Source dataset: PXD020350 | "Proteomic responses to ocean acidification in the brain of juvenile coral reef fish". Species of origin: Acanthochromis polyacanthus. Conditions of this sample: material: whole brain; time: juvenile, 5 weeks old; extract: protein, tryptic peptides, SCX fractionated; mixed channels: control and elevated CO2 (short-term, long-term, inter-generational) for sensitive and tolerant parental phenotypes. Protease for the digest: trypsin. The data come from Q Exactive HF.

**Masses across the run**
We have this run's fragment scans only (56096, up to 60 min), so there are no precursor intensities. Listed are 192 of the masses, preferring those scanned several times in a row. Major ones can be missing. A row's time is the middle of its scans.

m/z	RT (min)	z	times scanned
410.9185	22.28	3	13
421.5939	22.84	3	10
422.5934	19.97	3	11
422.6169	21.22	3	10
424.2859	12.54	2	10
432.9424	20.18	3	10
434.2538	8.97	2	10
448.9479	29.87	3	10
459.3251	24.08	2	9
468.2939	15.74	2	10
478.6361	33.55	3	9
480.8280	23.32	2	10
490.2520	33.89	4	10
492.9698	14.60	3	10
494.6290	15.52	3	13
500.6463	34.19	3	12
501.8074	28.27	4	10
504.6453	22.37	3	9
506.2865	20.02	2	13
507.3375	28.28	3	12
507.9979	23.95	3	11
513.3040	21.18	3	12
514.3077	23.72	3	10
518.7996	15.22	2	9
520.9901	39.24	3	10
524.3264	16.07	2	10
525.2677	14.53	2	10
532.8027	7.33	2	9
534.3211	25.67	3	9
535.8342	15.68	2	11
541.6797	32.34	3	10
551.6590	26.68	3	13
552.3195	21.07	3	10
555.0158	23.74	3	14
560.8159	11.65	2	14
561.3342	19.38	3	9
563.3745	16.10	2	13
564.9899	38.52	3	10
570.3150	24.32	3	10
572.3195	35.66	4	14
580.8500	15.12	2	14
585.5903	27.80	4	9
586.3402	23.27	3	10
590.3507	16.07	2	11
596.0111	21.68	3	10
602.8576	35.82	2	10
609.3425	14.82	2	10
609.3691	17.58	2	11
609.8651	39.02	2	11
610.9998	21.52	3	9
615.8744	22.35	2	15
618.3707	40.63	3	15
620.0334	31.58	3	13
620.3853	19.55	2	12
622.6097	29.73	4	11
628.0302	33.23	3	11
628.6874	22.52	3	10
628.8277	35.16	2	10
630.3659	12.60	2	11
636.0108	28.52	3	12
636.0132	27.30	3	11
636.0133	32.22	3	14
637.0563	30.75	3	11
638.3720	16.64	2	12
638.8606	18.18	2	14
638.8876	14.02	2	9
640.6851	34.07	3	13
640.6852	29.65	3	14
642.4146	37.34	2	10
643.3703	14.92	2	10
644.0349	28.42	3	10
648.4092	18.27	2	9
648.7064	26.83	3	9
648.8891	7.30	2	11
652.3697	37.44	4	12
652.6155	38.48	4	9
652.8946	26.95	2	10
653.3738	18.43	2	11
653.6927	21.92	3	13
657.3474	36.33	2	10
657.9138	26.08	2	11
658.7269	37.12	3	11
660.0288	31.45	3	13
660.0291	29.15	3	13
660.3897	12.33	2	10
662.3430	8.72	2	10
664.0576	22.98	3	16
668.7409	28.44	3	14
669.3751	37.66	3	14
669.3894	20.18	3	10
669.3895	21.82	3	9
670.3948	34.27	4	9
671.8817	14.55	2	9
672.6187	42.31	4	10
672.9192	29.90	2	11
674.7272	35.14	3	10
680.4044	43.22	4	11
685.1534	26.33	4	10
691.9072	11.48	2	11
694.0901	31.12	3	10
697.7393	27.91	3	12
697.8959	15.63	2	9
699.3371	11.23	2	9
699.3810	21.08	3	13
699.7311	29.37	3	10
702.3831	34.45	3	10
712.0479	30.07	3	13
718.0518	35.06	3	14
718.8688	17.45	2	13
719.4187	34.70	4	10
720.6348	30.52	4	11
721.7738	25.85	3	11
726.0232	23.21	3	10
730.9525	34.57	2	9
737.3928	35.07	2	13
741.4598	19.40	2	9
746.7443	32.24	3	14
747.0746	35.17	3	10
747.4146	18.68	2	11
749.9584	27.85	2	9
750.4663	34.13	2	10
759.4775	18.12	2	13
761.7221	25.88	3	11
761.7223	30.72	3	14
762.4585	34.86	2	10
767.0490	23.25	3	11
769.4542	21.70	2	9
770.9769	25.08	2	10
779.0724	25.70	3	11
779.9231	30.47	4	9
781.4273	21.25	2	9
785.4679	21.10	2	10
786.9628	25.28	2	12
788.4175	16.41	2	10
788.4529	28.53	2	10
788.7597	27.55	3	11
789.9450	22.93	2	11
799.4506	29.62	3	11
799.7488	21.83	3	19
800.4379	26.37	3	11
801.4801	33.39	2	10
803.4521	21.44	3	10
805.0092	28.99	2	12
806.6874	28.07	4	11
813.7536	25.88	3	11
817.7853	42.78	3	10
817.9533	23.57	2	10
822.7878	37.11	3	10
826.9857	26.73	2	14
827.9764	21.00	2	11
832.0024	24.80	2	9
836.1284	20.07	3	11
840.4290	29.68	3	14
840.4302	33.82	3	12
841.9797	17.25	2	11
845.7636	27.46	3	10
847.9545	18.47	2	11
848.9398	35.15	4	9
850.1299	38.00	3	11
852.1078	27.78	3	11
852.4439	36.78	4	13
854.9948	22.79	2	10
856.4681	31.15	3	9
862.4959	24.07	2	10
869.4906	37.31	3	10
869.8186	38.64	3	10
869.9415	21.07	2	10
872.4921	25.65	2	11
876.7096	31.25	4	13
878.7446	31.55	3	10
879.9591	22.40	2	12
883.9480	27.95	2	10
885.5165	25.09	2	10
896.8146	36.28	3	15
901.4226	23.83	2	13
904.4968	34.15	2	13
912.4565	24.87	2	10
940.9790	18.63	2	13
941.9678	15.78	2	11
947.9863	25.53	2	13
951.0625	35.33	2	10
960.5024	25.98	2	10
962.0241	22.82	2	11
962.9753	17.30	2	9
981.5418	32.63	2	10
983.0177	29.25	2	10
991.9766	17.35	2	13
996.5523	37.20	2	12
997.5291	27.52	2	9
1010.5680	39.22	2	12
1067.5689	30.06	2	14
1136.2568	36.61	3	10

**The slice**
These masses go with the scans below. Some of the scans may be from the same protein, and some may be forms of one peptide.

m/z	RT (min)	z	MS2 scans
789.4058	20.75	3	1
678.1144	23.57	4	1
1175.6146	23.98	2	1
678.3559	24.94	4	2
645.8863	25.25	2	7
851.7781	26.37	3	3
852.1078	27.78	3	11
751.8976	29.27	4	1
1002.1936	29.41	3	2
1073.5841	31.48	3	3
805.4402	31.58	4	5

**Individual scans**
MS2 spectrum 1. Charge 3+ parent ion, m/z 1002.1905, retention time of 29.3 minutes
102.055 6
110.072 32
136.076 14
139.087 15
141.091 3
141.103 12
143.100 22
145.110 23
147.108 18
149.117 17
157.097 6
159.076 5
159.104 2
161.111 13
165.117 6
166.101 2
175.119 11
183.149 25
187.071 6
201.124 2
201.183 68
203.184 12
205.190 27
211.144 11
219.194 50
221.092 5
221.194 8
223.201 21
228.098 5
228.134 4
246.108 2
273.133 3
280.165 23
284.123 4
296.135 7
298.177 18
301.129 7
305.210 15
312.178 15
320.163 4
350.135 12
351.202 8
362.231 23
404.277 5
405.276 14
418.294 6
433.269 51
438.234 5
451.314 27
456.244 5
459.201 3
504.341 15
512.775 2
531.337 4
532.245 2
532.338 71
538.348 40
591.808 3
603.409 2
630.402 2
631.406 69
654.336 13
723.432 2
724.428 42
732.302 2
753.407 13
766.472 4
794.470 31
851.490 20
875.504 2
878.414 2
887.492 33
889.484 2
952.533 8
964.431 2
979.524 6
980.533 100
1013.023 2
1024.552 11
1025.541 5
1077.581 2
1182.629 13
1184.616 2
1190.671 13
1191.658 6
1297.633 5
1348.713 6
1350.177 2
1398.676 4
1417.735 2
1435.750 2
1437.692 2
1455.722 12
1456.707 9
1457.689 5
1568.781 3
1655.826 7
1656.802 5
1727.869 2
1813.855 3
ID: [+304.2054]-GAVVYGEPISASLGTDGTHYWSK[+304.2054] isolated at M+1
Estimated probability: 99%
Protein: Dihydropyrimidinase-related protein 2 (A0A3Q1EW07)
Peak assignments: 451.31: y1 +K[+304.2054], 538.35: y2 +S, 724.43: y3 +W, 887.49: y4 +Y, 1024.55: y5 +H, 512.78: y5++, 1182.63: y7 +GT, 591.81: y7++, 1297.63: y8 +D, 1398.68: y9 +T, 1455.72: y10 +G, 1568.78: y11 +L, 1655.83: y12 +S, 362.23: b1 +[+304.2054]-G, 433.27: b2 +A, 532.34: b3 +V, 631.41: b4 +V, 794.47: b5 +Y, 851.49: b6 +G, 980.53: b7 +E, 1077.58: b8 +P, 1190.67: b9 +I, 1435.75: b12 +SAS, 1437.69: y10-H2O, 1417.74: b12-H2O, 405.28: a2, 504.34: a3, 603.41: a4, 766.47: a5, 952.53: a7, 159.08: internal SA, 183.15: internal PI-CO, 187.07: internal GE, 201.12: internal IS, 211.14: internal PI, 221.09: internal YG, 228.10: internal SAS-H2O, 246.11: internal SAS, 273.13: internal HY-CO, 280.17: internal PIS-H2O, 284.12: internal GEP, 296.14: internal GTH, 298.18: internal PIS, 301.13: internal HY, 350.14: internal YGE, 456.24: internal PISAS, 102.06: immonium E, 110.07: immonium H, 136.08: immonium Y, 305.21: whole tag

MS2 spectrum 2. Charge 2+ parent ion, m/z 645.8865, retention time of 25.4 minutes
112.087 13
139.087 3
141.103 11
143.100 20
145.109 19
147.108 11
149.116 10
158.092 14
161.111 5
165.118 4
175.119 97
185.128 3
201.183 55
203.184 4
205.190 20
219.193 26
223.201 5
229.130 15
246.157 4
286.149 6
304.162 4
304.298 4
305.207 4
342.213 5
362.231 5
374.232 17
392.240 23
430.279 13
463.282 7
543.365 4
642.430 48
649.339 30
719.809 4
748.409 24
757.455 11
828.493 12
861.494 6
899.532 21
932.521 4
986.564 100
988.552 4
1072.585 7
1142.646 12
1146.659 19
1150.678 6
ID: [+304.2054]-SAADVIALAR
Estimated probability: 99%
Protein: Dihydropyrimidinase-related protein 2 (A0A3Q1EW07)
Peak assignments: 175.12: y1 +R, 246.16: y2 +A, 430.28: y4 +AL, 543.37: y5 +I, 642.43: y6 +V, 757.46: y7 +D, 828.49: y8 +A, 899.53: y9 +A, 392.24: b1 +[+304.2054]-S, 463.28: b2 +A, 649.34: b4 +AD, 748.41: b5 +V, 861.49: b6 +I, 932.52: b7 +A, 158.09: y1-NH3, 229.13: y2-NH3, 342.21: y3-NH3, 185.13: internal IA, 112.09: immonium R-NH3

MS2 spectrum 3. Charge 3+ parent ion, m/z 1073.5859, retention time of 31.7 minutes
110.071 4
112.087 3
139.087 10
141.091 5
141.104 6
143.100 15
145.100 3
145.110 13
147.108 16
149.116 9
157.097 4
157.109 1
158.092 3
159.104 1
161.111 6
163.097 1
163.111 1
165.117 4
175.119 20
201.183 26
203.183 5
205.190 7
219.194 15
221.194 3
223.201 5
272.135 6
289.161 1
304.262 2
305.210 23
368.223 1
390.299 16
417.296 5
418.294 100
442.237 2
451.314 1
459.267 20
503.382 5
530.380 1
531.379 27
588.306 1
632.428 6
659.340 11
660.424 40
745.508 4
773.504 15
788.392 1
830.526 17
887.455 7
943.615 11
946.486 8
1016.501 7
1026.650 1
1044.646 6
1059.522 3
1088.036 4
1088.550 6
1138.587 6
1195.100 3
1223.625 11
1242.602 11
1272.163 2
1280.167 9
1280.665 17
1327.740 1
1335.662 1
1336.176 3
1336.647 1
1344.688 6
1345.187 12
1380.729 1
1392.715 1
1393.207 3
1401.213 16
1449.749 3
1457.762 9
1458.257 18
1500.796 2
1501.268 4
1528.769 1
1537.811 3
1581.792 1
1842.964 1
ID: [+304.2054]-ILELGITGPEGHVLSRPEEVEAEAVNR
Estimated probability: 99%
Protein: Dihydropyrimidinase-related protein 2 (A0A3Q1EW07)
Peak assignments: 175.12: y1 +R, 289.16: y2 +N, 459.27: y4 +AV, 588.31: y5 +E, 659.34: y6 +A, 788.39: y7 +E, 887.46: y8 +V, 1016.50: y9 +E, 1242.60: y11 +PE, 946.49: y17++, 1059.52: y19++ +PE, 1088.04: y20++ +G, 1138.59: y21++ +T, 1195.10: y22++ +I, 1223.63: y23++ +G, 1280.17: y24++ +L, 1344.69: y25++ +E, 1401.21: y26++ +L, 418.29: b1 +[+304.2054]-I, 531.38: b2 +L, 660.42: b3 +E, 773.50: b4 +L, 830.53: b5 +G, 943.62: b6 +I, 1044.65: b7 +T, 1380.73: b23++, 157.11: y1-H2O, 158.09: y1-NH3, 272.14: y2-NH3, 442.24: y4-NH3, 1581.79: y14-NH3, 1335.66: y25-H2O++, 1336.18: y25-NH3++, 1392.72: y26-NH3++, 1026.65: b7-H2O, 1272.16: b21-NH3++, 390.30: a1, 503.38: a2, 632.43: a3, 745.51: a4, 110.07: immonium H, 112.09: immonium R-NH3, 305.21: whole tag, 1280.67: y24++ M+1, 1345.19: y25++ M+1, 1393.21: y26-NH3++ M+1

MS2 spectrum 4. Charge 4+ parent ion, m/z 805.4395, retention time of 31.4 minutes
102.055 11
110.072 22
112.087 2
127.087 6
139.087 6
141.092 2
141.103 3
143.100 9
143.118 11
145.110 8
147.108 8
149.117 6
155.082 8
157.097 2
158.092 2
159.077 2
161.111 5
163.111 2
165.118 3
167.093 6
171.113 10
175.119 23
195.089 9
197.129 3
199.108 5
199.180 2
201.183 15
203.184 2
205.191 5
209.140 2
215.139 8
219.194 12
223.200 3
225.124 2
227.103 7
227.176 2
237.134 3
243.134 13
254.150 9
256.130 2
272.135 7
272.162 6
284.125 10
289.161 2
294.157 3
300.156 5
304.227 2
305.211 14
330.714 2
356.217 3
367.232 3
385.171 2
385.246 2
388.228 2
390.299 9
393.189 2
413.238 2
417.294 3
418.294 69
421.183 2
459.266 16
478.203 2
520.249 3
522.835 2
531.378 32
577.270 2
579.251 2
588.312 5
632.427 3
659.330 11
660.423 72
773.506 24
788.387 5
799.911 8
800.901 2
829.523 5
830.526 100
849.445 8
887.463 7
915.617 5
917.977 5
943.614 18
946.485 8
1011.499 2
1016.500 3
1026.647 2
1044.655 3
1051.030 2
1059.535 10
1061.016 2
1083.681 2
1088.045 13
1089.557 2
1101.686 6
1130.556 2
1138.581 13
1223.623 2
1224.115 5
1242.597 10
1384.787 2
Same neutral mass as scan 3, in a different charge state and at about the same time. Recurring here: that scan's y8, y9, y11, y17++, y19++, y20++, y21++ and y23++.
ID: [+304.2054]-ILELGITGPEGHVLSRPEEVEAEAVNR
Estimated probability: 99%
Protein: Dihydropyrimidinase-related protein 2 (A0A3Q1EW07)
Peak assignments: 175.12: y1 +R, 289.16: y2 +N, 388.23: y3 +V, 459.27: y4 +A, 588.31: y5 +E, 788.39: y7 +EA, 887.46: y8 +V, 1016.50: y9 +E, 1242.60: y11 +PE, 799.91: y14++ +LSR, 849.45: y15++ +V, 917.98: y16++ +H, 946.49: y17++ +G, 1059.54: y19++ +PE, 1088.05: y20++ +G, 1138.58: y21++ +T, 1223.62: y23++ +GI, 418.29: b1 +[+304.2054]-I, 531.38: b2 +L, 660.42: b3 +E, 773.51: b4 +L, 830.53: b5 +G, 943.61: b6 +I, 1044.66: b7 +T, 1101.69: b8 +G, 1384.79: b11 +PEG, 158.09: y1-NH3, 272.14: y2-NH3, 1051.03: y19-NH3++, 1026.65: b7-H2O, 1083.68: b8-H2O, 390.30: a1, 632.43: a3, 915.62: a6, 127.09: internal GP-CO, 143.12: internal LG-CO, 155.08: internal GP, 159.08: internal TG, 167.09: internal GH-CO, 171.11: internal LG, 195.09: internal GH, 197.13: internal IT-H2O, 199.11: internal PE-CO, 209.14: internal HV-CO, 215.14: internal IT, 225.12: internal LE-H2O, 227.10: internal PE, 237.13: internal HV, 243.13: internal LE, 254.15: internal GIT-H2O, 256.13: internal TGP, 272.16: internal GIT, 284.13: internal GPE, 294.16: internal GHV, 300.16: internal ELG, 356.22: internal LEL, 385.17: internal TGPE, 385.25: internal LGIT, 413.24: internal LELG, 421.18: internal PEGH, 520.25: internal PEGHV, 102.06: immonium E, 110.07: immonium H, 112.09: immonium R-NH3, 305.21: whole tag, 1224.12: y23++ M+1

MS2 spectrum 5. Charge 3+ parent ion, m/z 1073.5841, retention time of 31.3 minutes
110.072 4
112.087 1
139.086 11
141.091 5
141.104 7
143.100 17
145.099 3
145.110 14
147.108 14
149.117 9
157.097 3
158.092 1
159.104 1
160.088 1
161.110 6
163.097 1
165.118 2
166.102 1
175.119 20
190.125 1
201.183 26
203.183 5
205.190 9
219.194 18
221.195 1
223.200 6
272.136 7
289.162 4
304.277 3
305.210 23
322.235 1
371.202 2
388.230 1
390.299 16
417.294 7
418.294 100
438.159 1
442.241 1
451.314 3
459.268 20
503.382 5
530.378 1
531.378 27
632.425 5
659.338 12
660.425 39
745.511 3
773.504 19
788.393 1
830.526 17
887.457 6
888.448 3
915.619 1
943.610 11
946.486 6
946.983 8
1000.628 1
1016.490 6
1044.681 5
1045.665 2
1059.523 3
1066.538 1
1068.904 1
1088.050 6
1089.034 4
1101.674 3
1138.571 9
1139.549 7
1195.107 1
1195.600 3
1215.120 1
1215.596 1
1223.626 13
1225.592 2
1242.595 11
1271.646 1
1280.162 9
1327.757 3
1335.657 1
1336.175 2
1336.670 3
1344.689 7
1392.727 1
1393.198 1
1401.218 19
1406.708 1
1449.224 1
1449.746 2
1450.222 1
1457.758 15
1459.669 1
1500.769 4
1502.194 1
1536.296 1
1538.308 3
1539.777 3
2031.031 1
The same neutral mass as scan 4, in a different charge state and at about the same time. Shared peaks include that scan's y8, y9, y11, y17++, y19++, y20++, y21++ and y23++.
ID: [+304.2054]-ILELGITGPEGHVLSRPEEVEAEAVNR
Estimated probability: 99%
Protein: Dihydropyrimidinase-related protein 2 (A0A3Q1EW07)
Peak assignments: 175.12: y1 +R, 289.16: y2 +N, 388.23: y3 +V, 459.27: y4 +A, 659.34: y6 +AE, 788.39: y7 +E, 887.46: y8 +V, 1016.49: y9 +E, 1242.60: y11 +PE, 946.49: y17++, 1059.52: y19++ +PE, 1088.05: y20++ +G, 1138.57: y21++ +T, 1195.11: y22++ +I, 1223.63: y23++ +G, 1280.16: y24++ +L, 1344.69: y25++ +E, 1401.22: y26++ +L, 418.29: b1 +[+304.2054]-I, 531.38: b2 +L, 660.43: b3 +E, 773.50: b4 +L, 830.53: b5 +G, 943.61: b6 +I, 1044.68: b7 +T, 1101.67: b8 +G, 1327.76: b10 +PE, 158.09: y1-NH3, 272.14: y2-NH3, 371.20: y3-NH3, 442.24: y4-NH3, 1225.59: y11-NH3, 1215.12: y23-NH3++, 1271.65: y24-NH3++, 1335.66: y25-H2O++, 1336.18: y25-NH3++, 1392.73: y26-NH3++, 390.30: a1, 503.38: a2, 632.43: a3, 745.51: a4, 915.62: a6, 110.07: immonium H, 112.09: immonium R-NH3, 305.21: whole tag, 946.98: y17++ M+1, 1195.60: y22++ M+1, 1336.67: y25-NH3++ M+1

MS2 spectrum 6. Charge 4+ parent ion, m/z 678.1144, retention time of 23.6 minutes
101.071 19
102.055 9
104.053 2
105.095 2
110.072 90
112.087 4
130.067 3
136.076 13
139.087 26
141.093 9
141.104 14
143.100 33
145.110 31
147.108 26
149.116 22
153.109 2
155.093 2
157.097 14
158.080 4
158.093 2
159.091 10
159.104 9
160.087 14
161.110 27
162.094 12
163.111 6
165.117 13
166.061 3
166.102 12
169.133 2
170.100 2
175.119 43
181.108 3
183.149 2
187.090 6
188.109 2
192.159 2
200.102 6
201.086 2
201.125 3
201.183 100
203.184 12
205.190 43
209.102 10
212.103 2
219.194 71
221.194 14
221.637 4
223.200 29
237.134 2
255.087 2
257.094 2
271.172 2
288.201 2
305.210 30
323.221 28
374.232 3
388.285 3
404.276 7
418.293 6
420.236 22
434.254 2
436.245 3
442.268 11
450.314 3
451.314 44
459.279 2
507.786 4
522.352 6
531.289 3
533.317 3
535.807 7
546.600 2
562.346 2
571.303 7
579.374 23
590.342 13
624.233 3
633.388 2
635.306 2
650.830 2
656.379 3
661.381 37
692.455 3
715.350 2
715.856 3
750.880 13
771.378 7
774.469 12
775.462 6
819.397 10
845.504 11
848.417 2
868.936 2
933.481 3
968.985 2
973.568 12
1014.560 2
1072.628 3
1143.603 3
ID: [+304.2054]-DLGAIAQVHAENGDIIAEEQRR
Estimated probability: 90%
Protein: Dihydropyrimidinase-related protein 2 (A0A3Q1EW07)
Peak assignments: 175.12: y1 +R, 459.28: y3 +QR, 1014.56: y8, 507.79: y8++, 650.83: y11++ +NGD, 715.35: y12++ +E, 750.88: y13++ +A, 819.40: y14++ +H, 546.60: y14+++, 868.94: y15++ +V, 420.24: b1 +[+304.2054]-D, 533.32: b2 +L, 590.34: b3 +G, 661.38: b4 +A, 774.47: b5 +I, 845.50: b6 +A, 973.57: b7 +Q, 1072.63: b8 +V, 848.42: b14++, 158.09: y1-NH3, 571.30: y4-NH3, 771.38: y6-NH3, 562.35: a3, 633.39: a4, 101.07: immonium Q, 102.06: immonium E, 110.07: immonium H, 112.09: immonium R-NH3, 305.21: whole tag, 715.86: y12++ M+1

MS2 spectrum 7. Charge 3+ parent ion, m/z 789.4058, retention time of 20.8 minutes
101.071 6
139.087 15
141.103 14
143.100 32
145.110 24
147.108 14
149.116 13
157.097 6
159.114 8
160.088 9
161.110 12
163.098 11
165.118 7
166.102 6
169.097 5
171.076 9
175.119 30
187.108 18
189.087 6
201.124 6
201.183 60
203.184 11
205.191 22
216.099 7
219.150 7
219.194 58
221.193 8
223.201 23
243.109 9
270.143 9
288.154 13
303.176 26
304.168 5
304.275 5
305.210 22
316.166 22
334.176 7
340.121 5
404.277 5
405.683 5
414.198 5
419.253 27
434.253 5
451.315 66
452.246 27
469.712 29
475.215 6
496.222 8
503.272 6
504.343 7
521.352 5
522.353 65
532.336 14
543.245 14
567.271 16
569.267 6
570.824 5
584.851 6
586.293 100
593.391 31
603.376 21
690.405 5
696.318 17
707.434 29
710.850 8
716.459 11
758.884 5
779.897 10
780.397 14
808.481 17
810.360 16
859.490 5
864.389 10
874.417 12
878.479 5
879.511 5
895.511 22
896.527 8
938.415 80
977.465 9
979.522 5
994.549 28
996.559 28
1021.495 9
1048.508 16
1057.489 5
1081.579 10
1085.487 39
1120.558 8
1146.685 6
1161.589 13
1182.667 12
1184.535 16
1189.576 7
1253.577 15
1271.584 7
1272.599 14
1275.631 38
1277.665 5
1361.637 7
ID: [+304.2054]-M[+15.9949]DENQFVSVTSTNAAK[+304.2054]
Estimated probability: 99%
Protein: Dihydropyrimidinase-related protein 2 (A0A3Q1EW07)
Peak assignments: 451.32: y1 +K[+304.2054], 522.35: y2 +A, 593.39: y3 +A, 707.43: y4 +N, 808.48: y5 +T, 895.51: y6 +S, 996.56: y7 +T, 1182.67: y9 +SV, 452.25: b1 +[+304.2054]-M[+15.9949], 567.27: b2 +D, 696.32: b3 +E, 810.36: b4 +N, 938.42: b5 +Q, 1085.49: b6 +F, 1271.58: b8 +VS, 504.34: y2-H2O, 690.41: y4-NH3, 878.48: y6-NH3, 503.27: b2-CH4SO, 874.42: b5-CH4SO, 1120.56: b7-CH4SO, 1253.58: b8-H2O, 1057.49: a6, 270.14: internal SVT-H2O, 288.15: internal SVT, 316.17: internal FVS-H2O, 334.18: internal FVS, 101.07: immonium Q, 305.21: whole tag

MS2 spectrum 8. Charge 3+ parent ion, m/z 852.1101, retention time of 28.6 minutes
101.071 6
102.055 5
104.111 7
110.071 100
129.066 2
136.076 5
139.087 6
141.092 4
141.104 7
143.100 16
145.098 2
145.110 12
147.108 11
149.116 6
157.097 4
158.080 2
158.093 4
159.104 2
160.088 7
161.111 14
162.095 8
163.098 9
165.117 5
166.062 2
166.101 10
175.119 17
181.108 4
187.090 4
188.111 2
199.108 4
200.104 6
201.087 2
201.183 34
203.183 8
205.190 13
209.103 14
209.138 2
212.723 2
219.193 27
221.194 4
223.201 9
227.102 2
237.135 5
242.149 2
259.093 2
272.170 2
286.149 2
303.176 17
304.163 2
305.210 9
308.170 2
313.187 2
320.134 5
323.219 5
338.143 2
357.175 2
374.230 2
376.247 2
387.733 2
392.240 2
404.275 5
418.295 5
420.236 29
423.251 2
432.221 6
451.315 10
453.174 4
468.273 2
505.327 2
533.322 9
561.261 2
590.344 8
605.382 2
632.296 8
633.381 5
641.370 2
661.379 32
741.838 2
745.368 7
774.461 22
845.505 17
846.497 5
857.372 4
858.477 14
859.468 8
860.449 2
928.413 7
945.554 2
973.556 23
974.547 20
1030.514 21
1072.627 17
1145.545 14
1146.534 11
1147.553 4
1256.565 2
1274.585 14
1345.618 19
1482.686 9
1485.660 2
Relative to scan 6, this peptide measures about 155.12 Da lighter. Shared peaks include scan 6's b2, b3, b4, b5, b6, b7, b8 and y1. Shifted by that mass, divided by the ion's charge: scan 6's y14++ to 741.84 (y13++ here).
ID: [+304.2054]-DLGAIAQVHAEN[+0.9840]GDIIAEEQR
Estimated probability: 99%
Protein: Dihydropyrimidinase-related protein 2 (A0A3Q1EW07)
Peak assignments: 175.12: y1 +R, 303.18: y2 +Q, 432.22: y3 +E, 561.26: y4 +E, 632.30: y5 +A, 858.48: y7 +II, 1030.51: y9 +GD, 1145.55: y10 +N[+0.9840], 1274.59: y11 +E, 1345.62: y12 +A, 1482.69: y13 +H, 741.84: y13++, 420.24: b1 +[+304.2054]-D, 533.32: b2 +L, 590.34: b3 +G, 661.38: b4 +A, 774.46: b5 +I, 845.51: b6 +A, 973.56: b7 +Q, 1072.63: b8 +V, 158.09: y1-NH3, 286.15: y2-NH3, 1256.57: y11-H2O, 392.24: a1, 505.33: a2, 633.38: a4, 129.07: internal GA, 181.11: internal HA-CO, 200.10: internal AQ, 201.09: internal AE, 209.10: internal HA, 209.14: internal VH-CO, 237.14: internal VH, 242.15: internal LGA, 259.09: internal EE, 308.17: internal VHA, 313.19: internal IAQ, 320.13: internal HAE-H2O, 338.14: internal HAE, 453.17: internal HAEN[+0.9840], 101.07: immonium Q, 102.06: immonium E, 110.07: immonium H, 305.21: whole tag

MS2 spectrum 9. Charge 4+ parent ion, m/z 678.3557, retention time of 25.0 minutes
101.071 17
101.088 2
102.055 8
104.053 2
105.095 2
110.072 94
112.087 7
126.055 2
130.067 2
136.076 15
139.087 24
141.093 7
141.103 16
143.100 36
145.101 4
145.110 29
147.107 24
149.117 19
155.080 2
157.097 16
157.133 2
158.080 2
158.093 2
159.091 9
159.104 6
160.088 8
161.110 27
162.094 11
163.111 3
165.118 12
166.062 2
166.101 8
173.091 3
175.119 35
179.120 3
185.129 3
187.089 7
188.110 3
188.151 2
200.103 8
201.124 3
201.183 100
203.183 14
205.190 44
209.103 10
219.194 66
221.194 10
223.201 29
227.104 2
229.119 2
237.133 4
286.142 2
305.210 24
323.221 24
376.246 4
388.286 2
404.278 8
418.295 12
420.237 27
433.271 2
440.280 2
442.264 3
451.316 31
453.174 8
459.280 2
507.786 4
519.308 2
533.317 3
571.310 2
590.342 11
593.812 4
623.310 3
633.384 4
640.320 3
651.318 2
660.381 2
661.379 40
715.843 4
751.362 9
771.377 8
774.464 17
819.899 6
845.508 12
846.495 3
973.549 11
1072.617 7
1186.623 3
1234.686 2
Relative to scan 6, this peptide measures about 0.97 Da heavier. The peaks in common include that scan's b4, b5, b6, b7, b8, y1, y3 and y8++. Shifted by that mass, divided by the ion's charge: that scan's y11++ to 651.32, y12++ to 715.84, y13++ to 751.36, y14++ to 819.90.
ID: [+304.2054]-DLGAIAQVHAEN[+0.9840]GDIIAEEQRR
Estimated probability: 98%
Protein: Dihydropyrimidinase-related protein 2 (A0A3Q1EW07)
Peak assignments: 175.12: y1 +R, 459.28: y3 +QR, 507.79: y8++, 1186.62: y10 +GD, 593.81: y10++, 651.32: y11++ +N[+0.9840], 715.84: y12++ +E, 751.36: y13++ +A, 819.90: y14++ +H, 420.24: b1 +[+304.2054]-D, 533.32: b2 +L, 590.34: b3 +G, 661.38: b4 +A, 774.46: b5 +I, 845.51: b6 +A, 973.55: b7 +Q, 1072.62: b8 +V, 158.09: y1-NH3, 771.38: y6-NH3, 633.38: a4, 453.17: internal HAEN[+0.9840], 101.07: immonium Q, 102.06: immonium E, 110.07: immonium H, 112.09: immonium R-NH3, 305.21: whole tag

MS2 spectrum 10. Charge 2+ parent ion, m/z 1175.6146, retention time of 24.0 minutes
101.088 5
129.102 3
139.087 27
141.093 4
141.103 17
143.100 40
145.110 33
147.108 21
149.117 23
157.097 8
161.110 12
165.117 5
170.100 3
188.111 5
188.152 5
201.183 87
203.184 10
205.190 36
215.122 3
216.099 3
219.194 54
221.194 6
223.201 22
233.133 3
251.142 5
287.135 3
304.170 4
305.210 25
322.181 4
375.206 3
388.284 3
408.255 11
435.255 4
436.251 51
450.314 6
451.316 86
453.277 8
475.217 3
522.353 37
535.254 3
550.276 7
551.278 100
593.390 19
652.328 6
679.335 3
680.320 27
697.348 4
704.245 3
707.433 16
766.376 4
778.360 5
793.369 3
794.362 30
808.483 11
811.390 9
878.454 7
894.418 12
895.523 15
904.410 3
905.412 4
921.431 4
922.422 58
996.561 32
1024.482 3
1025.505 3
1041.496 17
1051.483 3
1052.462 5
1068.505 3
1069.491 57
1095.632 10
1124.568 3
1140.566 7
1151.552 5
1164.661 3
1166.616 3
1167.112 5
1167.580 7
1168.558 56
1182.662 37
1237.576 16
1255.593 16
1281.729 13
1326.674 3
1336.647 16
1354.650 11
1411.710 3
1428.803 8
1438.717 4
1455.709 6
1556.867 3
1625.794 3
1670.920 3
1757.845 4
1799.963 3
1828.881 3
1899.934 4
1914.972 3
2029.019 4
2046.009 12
Against scan 7, this peptide measures about 15.98 Da lighter. Recurring here: that scan's y1, y2, y3, y4, y5, y6, y7 and y9. Shifted by that mass: scan 7's b2 to 551.28, b4 to 794.36, b5 to 922.42, b6 to 1069.49, b8 to 1255.59.
ID: [+304.2054]-MDENQFVSVTSTNAAK[+304.2054]
Estimated probability: 99%
Protein: Dihydropyrimidinase-related protein 2 (A0A3Q1EW07)
Peak assignments: 451.32: y1 +K[+304.2054], 522.35: y2 +A, 593.39: y3 +A, 707.43: y4 +N, 808.48: y5 +T, 895.52: y6 +S, 996.56: y7 +T, 1095.63: y8 +V, 1182.66: y9 +S, 1281.73: y10 +V, 1428.80: y11 +F, 1556.87: y12 +Q, 1670.92: y13 +N, 1799.96: y14 +E, 1914.97: y15 +D, 436.25: b1 +[+304.2054]-M, 551.28: b2 +D, 680.32: b3 +E, 794.36: b4 +N, 922.42: b5 +Q, 1069.49: b6 +F, 1168.56: b7 +V, 1255.59: b8 +S, 1354.65: b9 +V, 1455.71: b10 +T, 1757.85: b13 +STN, 1828.88: b14 +A, 1899.93: b15 +A, 1164.66: y9-H2O, 904.41: b5-H2O, 905.41: b5-NH3, 1051.48: b6-H2O, 1052.46: b6-NH3, 1151.55: b7-NH3, 1237.58: b8-H2O, 1336.65: b9-H2O, 1625.79: b12-H2O, 408.26: a1, 652.33: a3, 1041.50: a6, 1140.57: a7, 1166.62: prec-H2O++, 1167.11: prec-NH3++, 216.10: internal TN, 287.14: internal TNA, 305.21: whole tag

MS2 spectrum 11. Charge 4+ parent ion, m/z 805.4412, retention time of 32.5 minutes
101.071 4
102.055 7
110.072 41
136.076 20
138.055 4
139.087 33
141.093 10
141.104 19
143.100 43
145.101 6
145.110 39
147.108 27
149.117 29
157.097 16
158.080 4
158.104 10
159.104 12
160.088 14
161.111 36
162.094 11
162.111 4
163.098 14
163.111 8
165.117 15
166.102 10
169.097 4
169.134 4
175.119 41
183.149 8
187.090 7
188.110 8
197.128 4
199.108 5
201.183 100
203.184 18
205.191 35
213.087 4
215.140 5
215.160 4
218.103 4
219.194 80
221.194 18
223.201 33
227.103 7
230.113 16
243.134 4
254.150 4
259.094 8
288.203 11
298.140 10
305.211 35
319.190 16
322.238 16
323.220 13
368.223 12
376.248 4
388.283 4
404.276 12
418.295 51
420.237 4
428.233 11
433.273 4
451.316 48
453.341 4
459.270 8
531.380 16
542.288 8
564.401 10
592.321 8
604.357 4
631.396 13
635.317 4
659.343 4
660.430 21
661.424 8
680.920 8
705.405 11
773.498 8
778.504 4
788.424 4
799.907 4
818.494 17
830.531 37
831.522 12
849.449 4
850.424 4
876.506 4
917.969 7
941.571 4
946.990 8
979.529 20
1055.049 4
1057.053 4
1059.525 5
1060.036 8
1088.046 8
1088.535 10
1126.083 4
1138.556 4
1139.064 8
The same neutral mass as scan 3, at another charge. Recurring here: scan 3's b3, b4, b5, y1, y4, y6, y19++ and y20++.
ID: [+304.2054]-ILELGITGPEGHVLSRPEEVEAEAVNR
Estimated probability: 99%
Protein: Dihydropyrimidinase-related protein 2 (A0A3Q1EW07)
Peak assignments: 175.12: y1 +R, 459.27: y4 +AVN, 659.34: y6 +AE, 799.91: y14++, 849.45: y15++ +V, 917.97: y16++ +H, 1059.53: y19++ +PEG, 1088.05: y20++ +G, 1138.56: y21++ +T, 418.30: b1 +[+304.2054]-I, 531.38: b2 +L, 660.43: b3 +E, 773.50: b4 +L, 830.53: b5 +G, 102.06: immonium E, 110.07: immonium H, 305.21: whole tag, 1060.04: y19++ M+1, 1139.06: y21++ M+1

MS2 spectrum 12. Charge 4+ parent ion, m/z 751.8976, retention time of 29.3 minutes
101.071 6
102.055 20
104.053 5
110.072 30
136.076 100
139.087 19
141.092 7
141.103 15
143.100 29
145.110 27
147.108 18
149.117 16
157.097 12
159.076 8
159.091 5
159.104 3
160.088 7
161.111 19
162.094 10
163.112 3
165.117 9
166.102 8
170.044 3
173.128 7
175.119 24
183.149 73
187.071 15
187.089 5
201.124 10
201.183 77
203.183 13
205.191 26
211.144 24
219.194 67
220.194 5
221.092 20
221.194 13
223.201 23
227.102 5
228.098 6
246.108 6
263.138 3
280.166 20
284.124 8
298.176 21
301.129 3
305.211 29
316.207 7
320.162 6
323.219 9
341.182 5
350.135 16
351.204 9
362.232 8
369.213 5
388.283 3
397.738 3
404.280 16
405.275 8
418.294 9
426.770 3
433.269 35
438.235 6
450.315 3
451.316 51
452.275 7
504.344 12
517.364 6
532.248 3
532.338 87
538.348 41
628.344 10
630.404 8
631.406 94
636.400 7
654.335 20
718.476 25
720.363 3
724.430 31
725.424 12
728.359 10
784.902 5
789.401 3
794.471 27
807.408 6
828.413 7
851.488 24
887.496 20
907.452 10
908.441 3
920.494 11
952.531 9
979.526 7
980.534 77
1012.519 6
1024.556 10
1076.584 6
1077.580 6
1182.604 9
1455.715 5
ID: [+304.2054]-GAVVYGEPISASLGTDGTHYWSK[+304.2054] isolated at M+1
Estimated probability: 99%
Protein: Dihydropyrimidinase-related protein 2 (A0A3Q1EW07)
Peak assignments: 451.32: y1 +K[+304.2054], 538.35: y2 +S, 724.43: y3 +W, 887.50: y4 +Y, 1024.56: y5 +H, 1182.60: y7 +GT, 1455.72: y10 +GTD, 728.36: y10++, 784.90: y11++ +L, 828.41: y12++ +S, 907.45: y14++ +SA, 1012.52: y16++ +PI, 362.23: b1 +[+304.2054]-G, 433.27: b2 +A, 532.34: b3 +V, 631.41: b4 +V, 794.47: b5 +Y, 851.49: b6 +G, 980.53: b7 +E, 1077.58: b8 +P, 405.28: a2, 504.34: a3, 952.53: a7, 159.08: internal SA, 173.13: internal IS-CO, 183.15: internal PI-CO, 187.07: internal GE, 201.12: internal IS, 211.14: internal PI, 221.09: internal YG, 227.10: internal EP, 228.10: internal SAS-H2O, 246.11: internal SAS, 263.14: internal VY, 280.17: internal PIS-H2O, 284.12: internal GEP, 298.18: internal PIS, 301.13: internal HY, 320.16: internal VYG, 350.14: internal YGE, 369.21: internal PISA, 102.06: immonium E, 110.07: immonium H, 136.08: immonium Y, 159.09: immonium W, 305.21: whole tag

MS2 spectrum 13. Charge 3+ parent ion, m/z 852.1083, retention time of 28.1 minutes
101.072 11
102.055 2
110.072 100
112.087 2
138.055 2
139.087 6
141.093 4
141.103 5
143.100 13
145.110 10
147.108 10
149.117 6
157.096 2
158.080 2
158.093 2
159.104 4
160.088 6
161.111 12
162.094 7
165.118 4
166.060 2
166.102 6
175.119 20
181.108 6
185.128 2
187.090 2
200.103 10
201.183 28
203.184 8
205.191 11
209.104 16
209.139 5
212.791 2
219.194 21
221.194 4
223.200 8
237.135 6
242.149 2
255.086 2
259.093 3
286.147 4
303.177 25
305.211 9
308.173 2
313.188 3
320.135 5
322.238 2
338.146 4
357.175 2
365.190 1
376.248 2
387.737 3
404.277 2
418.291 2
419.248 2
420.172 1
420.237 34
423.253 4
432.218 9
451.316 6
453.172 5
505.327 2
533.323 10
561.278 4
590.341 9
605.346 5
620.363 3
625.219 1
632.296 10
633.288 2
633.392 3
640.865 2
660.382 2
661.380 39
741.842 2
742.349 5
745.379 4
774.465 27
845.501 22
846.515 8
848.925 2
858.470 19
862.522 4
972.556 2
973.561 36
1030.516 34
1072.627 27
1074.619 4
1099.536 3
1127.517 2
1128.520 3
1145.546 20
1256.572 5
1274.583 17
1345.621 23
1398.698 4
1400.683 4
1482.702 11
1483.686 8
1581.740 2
The same precursor as scan 8. Recurring here: scan 8's y3, y5, y7, y9, y10, y11, y12 and y13++.
ID: [+304.2054]-DLGAIAQVHAEN[+0.9840]GDIIAEEQR
Estimated probability: 99%
Protein: Dihydropyrimidinase-related protein 2 (A0A3Q1EW07)
Peak assignments: 175.12: y1 +R, 303.18: y2 +Q, 432.22: y3 +E, 632.30: y5 +AE, 745.38: y6 +I, 858.47: y7 +I, 1030.52: y9 +GD, 1145.55: y10 +N[+0.9840], 1274.58: y11 +E, 1345.62: y12 +A, 741.84: y13++ +H, 1581.74: y14 +V, 420.24: b1 +[+304.2054]-D, 533.32: b2 +L, 590.34: b3 +G, 661.38: b4 +A, 774.47: b5 +I, 845.50: b6 +A, 973.56: b7 +Q, 1072.63: b8 +V, 605.35: b9++ +H, 640.87: b10++ +A, 848.93: b14++, 158.09: y1-NH3, 286.15: y2-NH3, 1127.52: y10-H2O, 1128.52: y10-NH3, 1256.57: y11-H2O, 505.33: a2, 181.11: internal HA-CO, 185.13: internal AI, 200.10: internal AQ, 209.10: internal HA, 209.14: internal VH-CO, 237.14: internal VH, 242.15: internal LGA, 259.09: internal EE, 308.17: internal VHA, 313.19: internal IAQ, 320.14: internal HAE-H2O, 338.15: internal HAE, 365.19: internal QVH, 453.17: internal HAEN[+0.9840], 101.07: immonium Q, 102.06: immonium E, 110.07: immonium H, 112.09: immonium R-NH3, 305.21: whole tag

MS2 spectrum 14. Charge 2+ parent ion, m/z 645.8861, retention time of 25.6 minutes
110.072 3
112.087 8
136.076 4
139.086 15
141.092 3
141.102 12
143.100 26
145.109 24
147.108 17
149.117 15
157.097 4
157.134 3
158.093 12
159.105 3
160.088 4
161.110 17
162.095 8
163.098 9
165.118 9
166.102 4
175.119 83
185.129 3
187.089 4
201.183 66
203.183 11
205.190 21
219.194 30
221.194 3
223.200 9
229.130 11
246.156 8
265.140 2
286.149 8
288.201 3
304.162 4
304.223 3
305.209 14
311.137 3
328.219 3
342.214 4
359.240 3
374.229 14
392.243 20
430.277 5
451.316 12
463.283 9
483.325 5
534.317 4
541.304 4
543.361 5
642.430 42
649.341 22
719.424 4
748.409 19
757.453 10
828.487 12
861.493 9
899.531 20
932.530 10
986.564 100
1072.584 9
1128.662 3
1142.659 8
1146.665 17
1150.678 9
The same precursor as scan 2 and at about the same time. Shared peaks include that scan's y1, y2, y4, y5, y6, y7, y8 and y9.
ID: [+304.2054]-SAADVIALAR
Estimated probability: 99%
Protein: Dihydropyrimidinase-related protein 2 (A0A3Q1EW07)
Peak assignments: 175.12: y1 +R, 246.16: y2 +A, 359.24: y3 +L, 430.28: y4 +A, 543.36: y5 +I, 642.43: y6 +V, 757.45: y7 +D, 828.49: y8 +A, 899.53: y9 +A, 392.24: b1 +[+304.2054]-S, 463.28: b2 +A, 534.32: b3 +A, 649.34: b4 +D, 748.41: b5 +V, 861.49: b6 +I, 932.53: b7 +A, 158.09: y1-NH3, 229.13: y2-NH3, 342.21: y3-NH3, 112.09: immonium R-NH3

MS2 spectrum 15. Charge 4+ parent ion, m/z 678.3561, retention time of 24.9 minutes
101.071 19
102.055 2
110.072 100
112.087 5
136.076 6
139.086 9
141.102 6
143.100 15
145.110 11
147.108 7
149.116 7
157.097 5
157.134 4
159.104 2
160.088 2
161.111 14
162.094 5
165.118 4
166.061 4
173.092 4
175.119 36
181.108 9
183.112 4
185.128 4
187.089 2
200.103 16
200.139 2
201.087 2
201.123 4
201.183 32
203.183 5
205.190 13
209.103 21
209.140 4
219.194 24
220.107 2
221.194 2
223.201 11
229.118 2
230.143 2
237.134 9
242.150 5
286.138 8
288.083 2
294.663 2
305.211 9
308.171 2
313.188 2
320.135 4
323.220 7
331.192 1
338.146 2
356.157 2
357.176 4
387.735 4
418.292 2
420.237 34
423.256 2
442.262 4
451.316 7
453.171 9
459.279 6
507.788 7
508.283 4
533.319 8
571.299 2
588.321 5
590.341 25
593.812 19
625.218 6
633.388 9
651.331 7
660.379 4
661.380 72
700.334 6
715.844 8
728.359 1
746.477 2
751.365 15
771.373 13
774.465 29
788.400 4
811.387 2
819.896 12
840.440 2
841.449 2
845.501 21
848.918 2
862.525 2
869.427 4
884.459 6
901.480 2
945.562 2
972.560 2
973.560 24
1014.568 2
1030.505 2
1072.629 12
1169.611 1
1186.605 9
The same precursor as scan 9 and at about the same time. Shared peaks include that scan's y3, y8++, y10, y10++, y11++, y12++, y13++ and y14++.
ID: [+304.2054]-DLGAIAQVHAEN[+0.9840]GDIIAEEQRR
Estimated probability: 99%
Protein: Dihydropyrimidinase-related protein 2 (A0A3Q1EW07)
Peak assignments: 175.12: y1 +R, 459.28: y3 +QR, 230.14: y3++, 588.32: y4 +E, 294.66: y4++, 788.40: y6 +AE, 901.48: y7 +I, 1014.57: y8 +I, 507.79: y8++, 1186.61: y10 +GD, 593.81: y10++, 651.33: y11++ +N[+0.9840], 715.84: y12++ +E, 751.37: y13++ +A, 819.90: y14++ +H, 869.43: y15++ +V, 420.24: b1 +[+304.2054]-D, 533.32: b2 +L, 590.34: b3 +G, 661.38: b4 +A, 774.47: b5 +I, 845.50: b6 +A, 973.56: b7 +Q, 1072.63: b8 +V, 848.92: b14++, 571.30: y4-NH3, 700.33: y5-NH3, 771.37: y6-NH3, 884.46: y7-NH3, 811.39: y14-NH3++, 633.39: a4, 945.56: a7, 157.13: internal AI-CO, 173.09: internal AE-CO, 181.11: internal HA-CO, 185.13: internal AI, 200.10: internal AQ, 201.09: internal AE, 201.12: internal DI-CO, 209.10: internal HA, 209.14: internal VH-CO, 229.12: internal DI, 237.13: internal VH, 242.15: internal LGA, 286.14: internal GDI, 288.08: internal N[+0.9840]GD, 308.17: internal VHA, 313.19: internal IAQ, 320.14: internal HAE-H2O, 338.15: internal HAE, 453.17: internal HAEN[+0.9840], 101.07: immonium Q, 102.06: immonium E, 110.07: immonium H, 112.09: immonium R-NH3, 305.21: whole tag

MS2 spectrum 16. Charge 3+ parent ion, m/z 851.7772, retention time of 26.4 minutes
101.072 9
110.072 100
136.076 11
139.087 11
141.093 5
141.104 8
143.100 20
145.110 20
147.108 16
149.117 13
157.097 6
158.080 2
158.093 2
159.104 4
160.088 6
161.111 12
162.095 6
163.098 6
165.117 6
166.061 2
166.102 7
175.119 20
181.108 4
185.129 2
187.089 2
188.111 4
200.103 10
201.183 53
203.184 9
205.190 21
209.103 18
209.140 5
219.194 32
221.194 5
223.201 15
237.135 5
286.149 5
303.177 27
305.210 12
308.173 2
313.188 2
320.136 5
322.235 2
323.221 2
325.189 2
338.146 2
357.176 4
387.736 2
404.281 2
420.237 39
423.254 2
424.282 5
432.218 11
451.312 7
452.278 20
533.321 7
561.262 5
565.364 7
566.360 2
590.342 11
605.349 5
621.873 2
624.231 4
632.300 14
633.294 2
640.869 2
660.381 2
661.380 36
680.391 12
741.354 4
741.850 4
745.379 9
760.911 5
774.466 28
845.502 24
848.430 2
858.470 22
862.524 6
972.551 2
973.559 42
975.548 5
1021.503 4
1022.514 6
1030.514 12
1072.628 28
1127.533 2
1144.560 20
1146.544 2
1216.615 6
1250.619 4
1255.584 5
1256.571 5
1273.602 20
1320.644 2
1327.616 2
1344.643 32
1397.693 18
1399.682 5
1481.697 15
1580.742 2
Relative to scan 13, this peptide measures about 0.99 Da lighter. Shared peaks include that scan's b10++, y1, y2, y3, y5, y6, y7 and y9. Moved by the same mass, divided by the ion's charge: scan 13's b14++ to 848.43, y10 to 1144.56, y11 to 1273.60, y12 to 1344.64, y13++ to 741.35.
ID: [+304.2054]-DLGAIAQVHAENGDIIAEEQR
Estimated probability: 99%
Protein: Dihydropyrimidinase-related protein 2 (A0A3Q1EW07)
Peak assignments: 175.12: y1 +R, 303.18: y2 +Q, 432.22: y3 +E, 561.26: y4 +E, 632.30: y5 +A, 745.38: y6 +I, 858.47: y7 +I, 1030.51: y9 +GD, 1144.56: y10 +N, 1273.60: y11 +E, 1344.64: y12 +A, 1481.70: y13 +H, 741.35: y13++, 420.24: b1 +[+304.2054]-D, 533.32: b2 +L, 590.34: b3 +G, 661.38: b4 +A, 774.47: b5 +I, 845.50: b6 +A, 973.56: b7 +Q, 1072.63: b8 +V, 605.35: b9++ +H, 640.87: b10++ +A, 848.43: b14++, 158.09: y1-NH3, 286.15: y2-NH3, 1127.53: y10-NH3, 1255.58: y11-H2O, 1256.57: y11-NH3, 1327.62: y12-NH3, 181.11: internal HA-CO, 185.13: internal AI, 200.10: internal AQ, 209.10: internal HA, 209.14: internal VH-CO, 237.14: internal VH, 308.17: internal VHA, 313.19: internal IAQ, 320.14: internal HAE-H2O, 338.15: internal HAE, 101.07: immonium Q, 110.07: immonium H, 305.21: whole tag, 741.85: y13++ M+1

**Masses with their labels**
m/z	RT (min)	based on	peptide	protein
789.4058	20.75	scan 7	[+304.2054]-M[+15.9949]DENQFVSVTSTNAAK[+304.2054]	Dihydropyrimidinase-related protein 2 (A0A3Q1EW07)
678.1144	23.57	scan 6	[+304.2054]-DLGAIAQVHAENGDIIAEEQRR	Dihydropyrimidinase-related protein 2 (A0A3Q1EW07)
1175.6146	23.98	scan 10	[+304.2054]-MDENQFVSVTSTNAAK[+304.2054]	Dihydropyrimidinase-related protein 2 (A0A3Q1EW07)
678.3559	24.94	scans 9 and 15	[+304.2054]-DLGAIAQVHAEN[+0.9840]GDIIAEEQRR	Dihydropyrimidinase-related protein 2 (A0A3Q1EW07)
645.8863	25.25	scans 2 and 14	[+304.2054]-SAADVIALAR	Dihydropyrimidinase-related protein 2 (A0A3Q1EW07)
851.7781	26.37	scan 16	[+304.2054]-DLGAIAQVHAENGDIIAEEQR	Dihydropyrimidinase-related protein 2 (A0A3Q1EW07)
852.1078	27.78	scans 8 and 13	[+304.2054]-DLGAIAQVHAEN[+0.9840]GDIIAEEQR	Dihydropyrimidinase-related protein 2 (A0A3Q1EW07)
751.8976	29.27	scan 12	[+304.2054]-GAVVYGEPISASLGTDGTHYWSK[+304.2054] isolated at M+1	Dihydropyrimidinase-related protein 2 (A0A3Q1EW07)
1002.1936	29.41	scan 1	[+304.2054]-GAVVYGEPISASLGTDGTHYWSK[+304.2054] isolated at M+1	Dihydropyrimidinase-related protein 2 (A0A3Q1EW07)
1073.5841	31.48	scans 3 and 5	[+304.2054]-ILELGITGPEGHVLSRPEEVEAEAVNR	Dihydropyrimidinase-related protein 2 (A0A3Q1EW07)
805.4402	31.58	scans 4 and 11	[+304.2054]-ILELGITGPEGHVLSRPEEVEAEAVNR	Dihydropyrimidinase-related protein 2 (A0A3Q1EW07)

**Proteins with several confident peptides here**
- Scans 1, 2, 3, 4, 5, 6, 7, 8, 9, 10, 11, 12, 13, 14, 15 and 16: 6 peptides of Dihydropyrimidinase-related protein 2 (A0A3Q1EW07). These scans cover residues 191-239, 260-269, 272-294 and 376-391 of its 579 residues.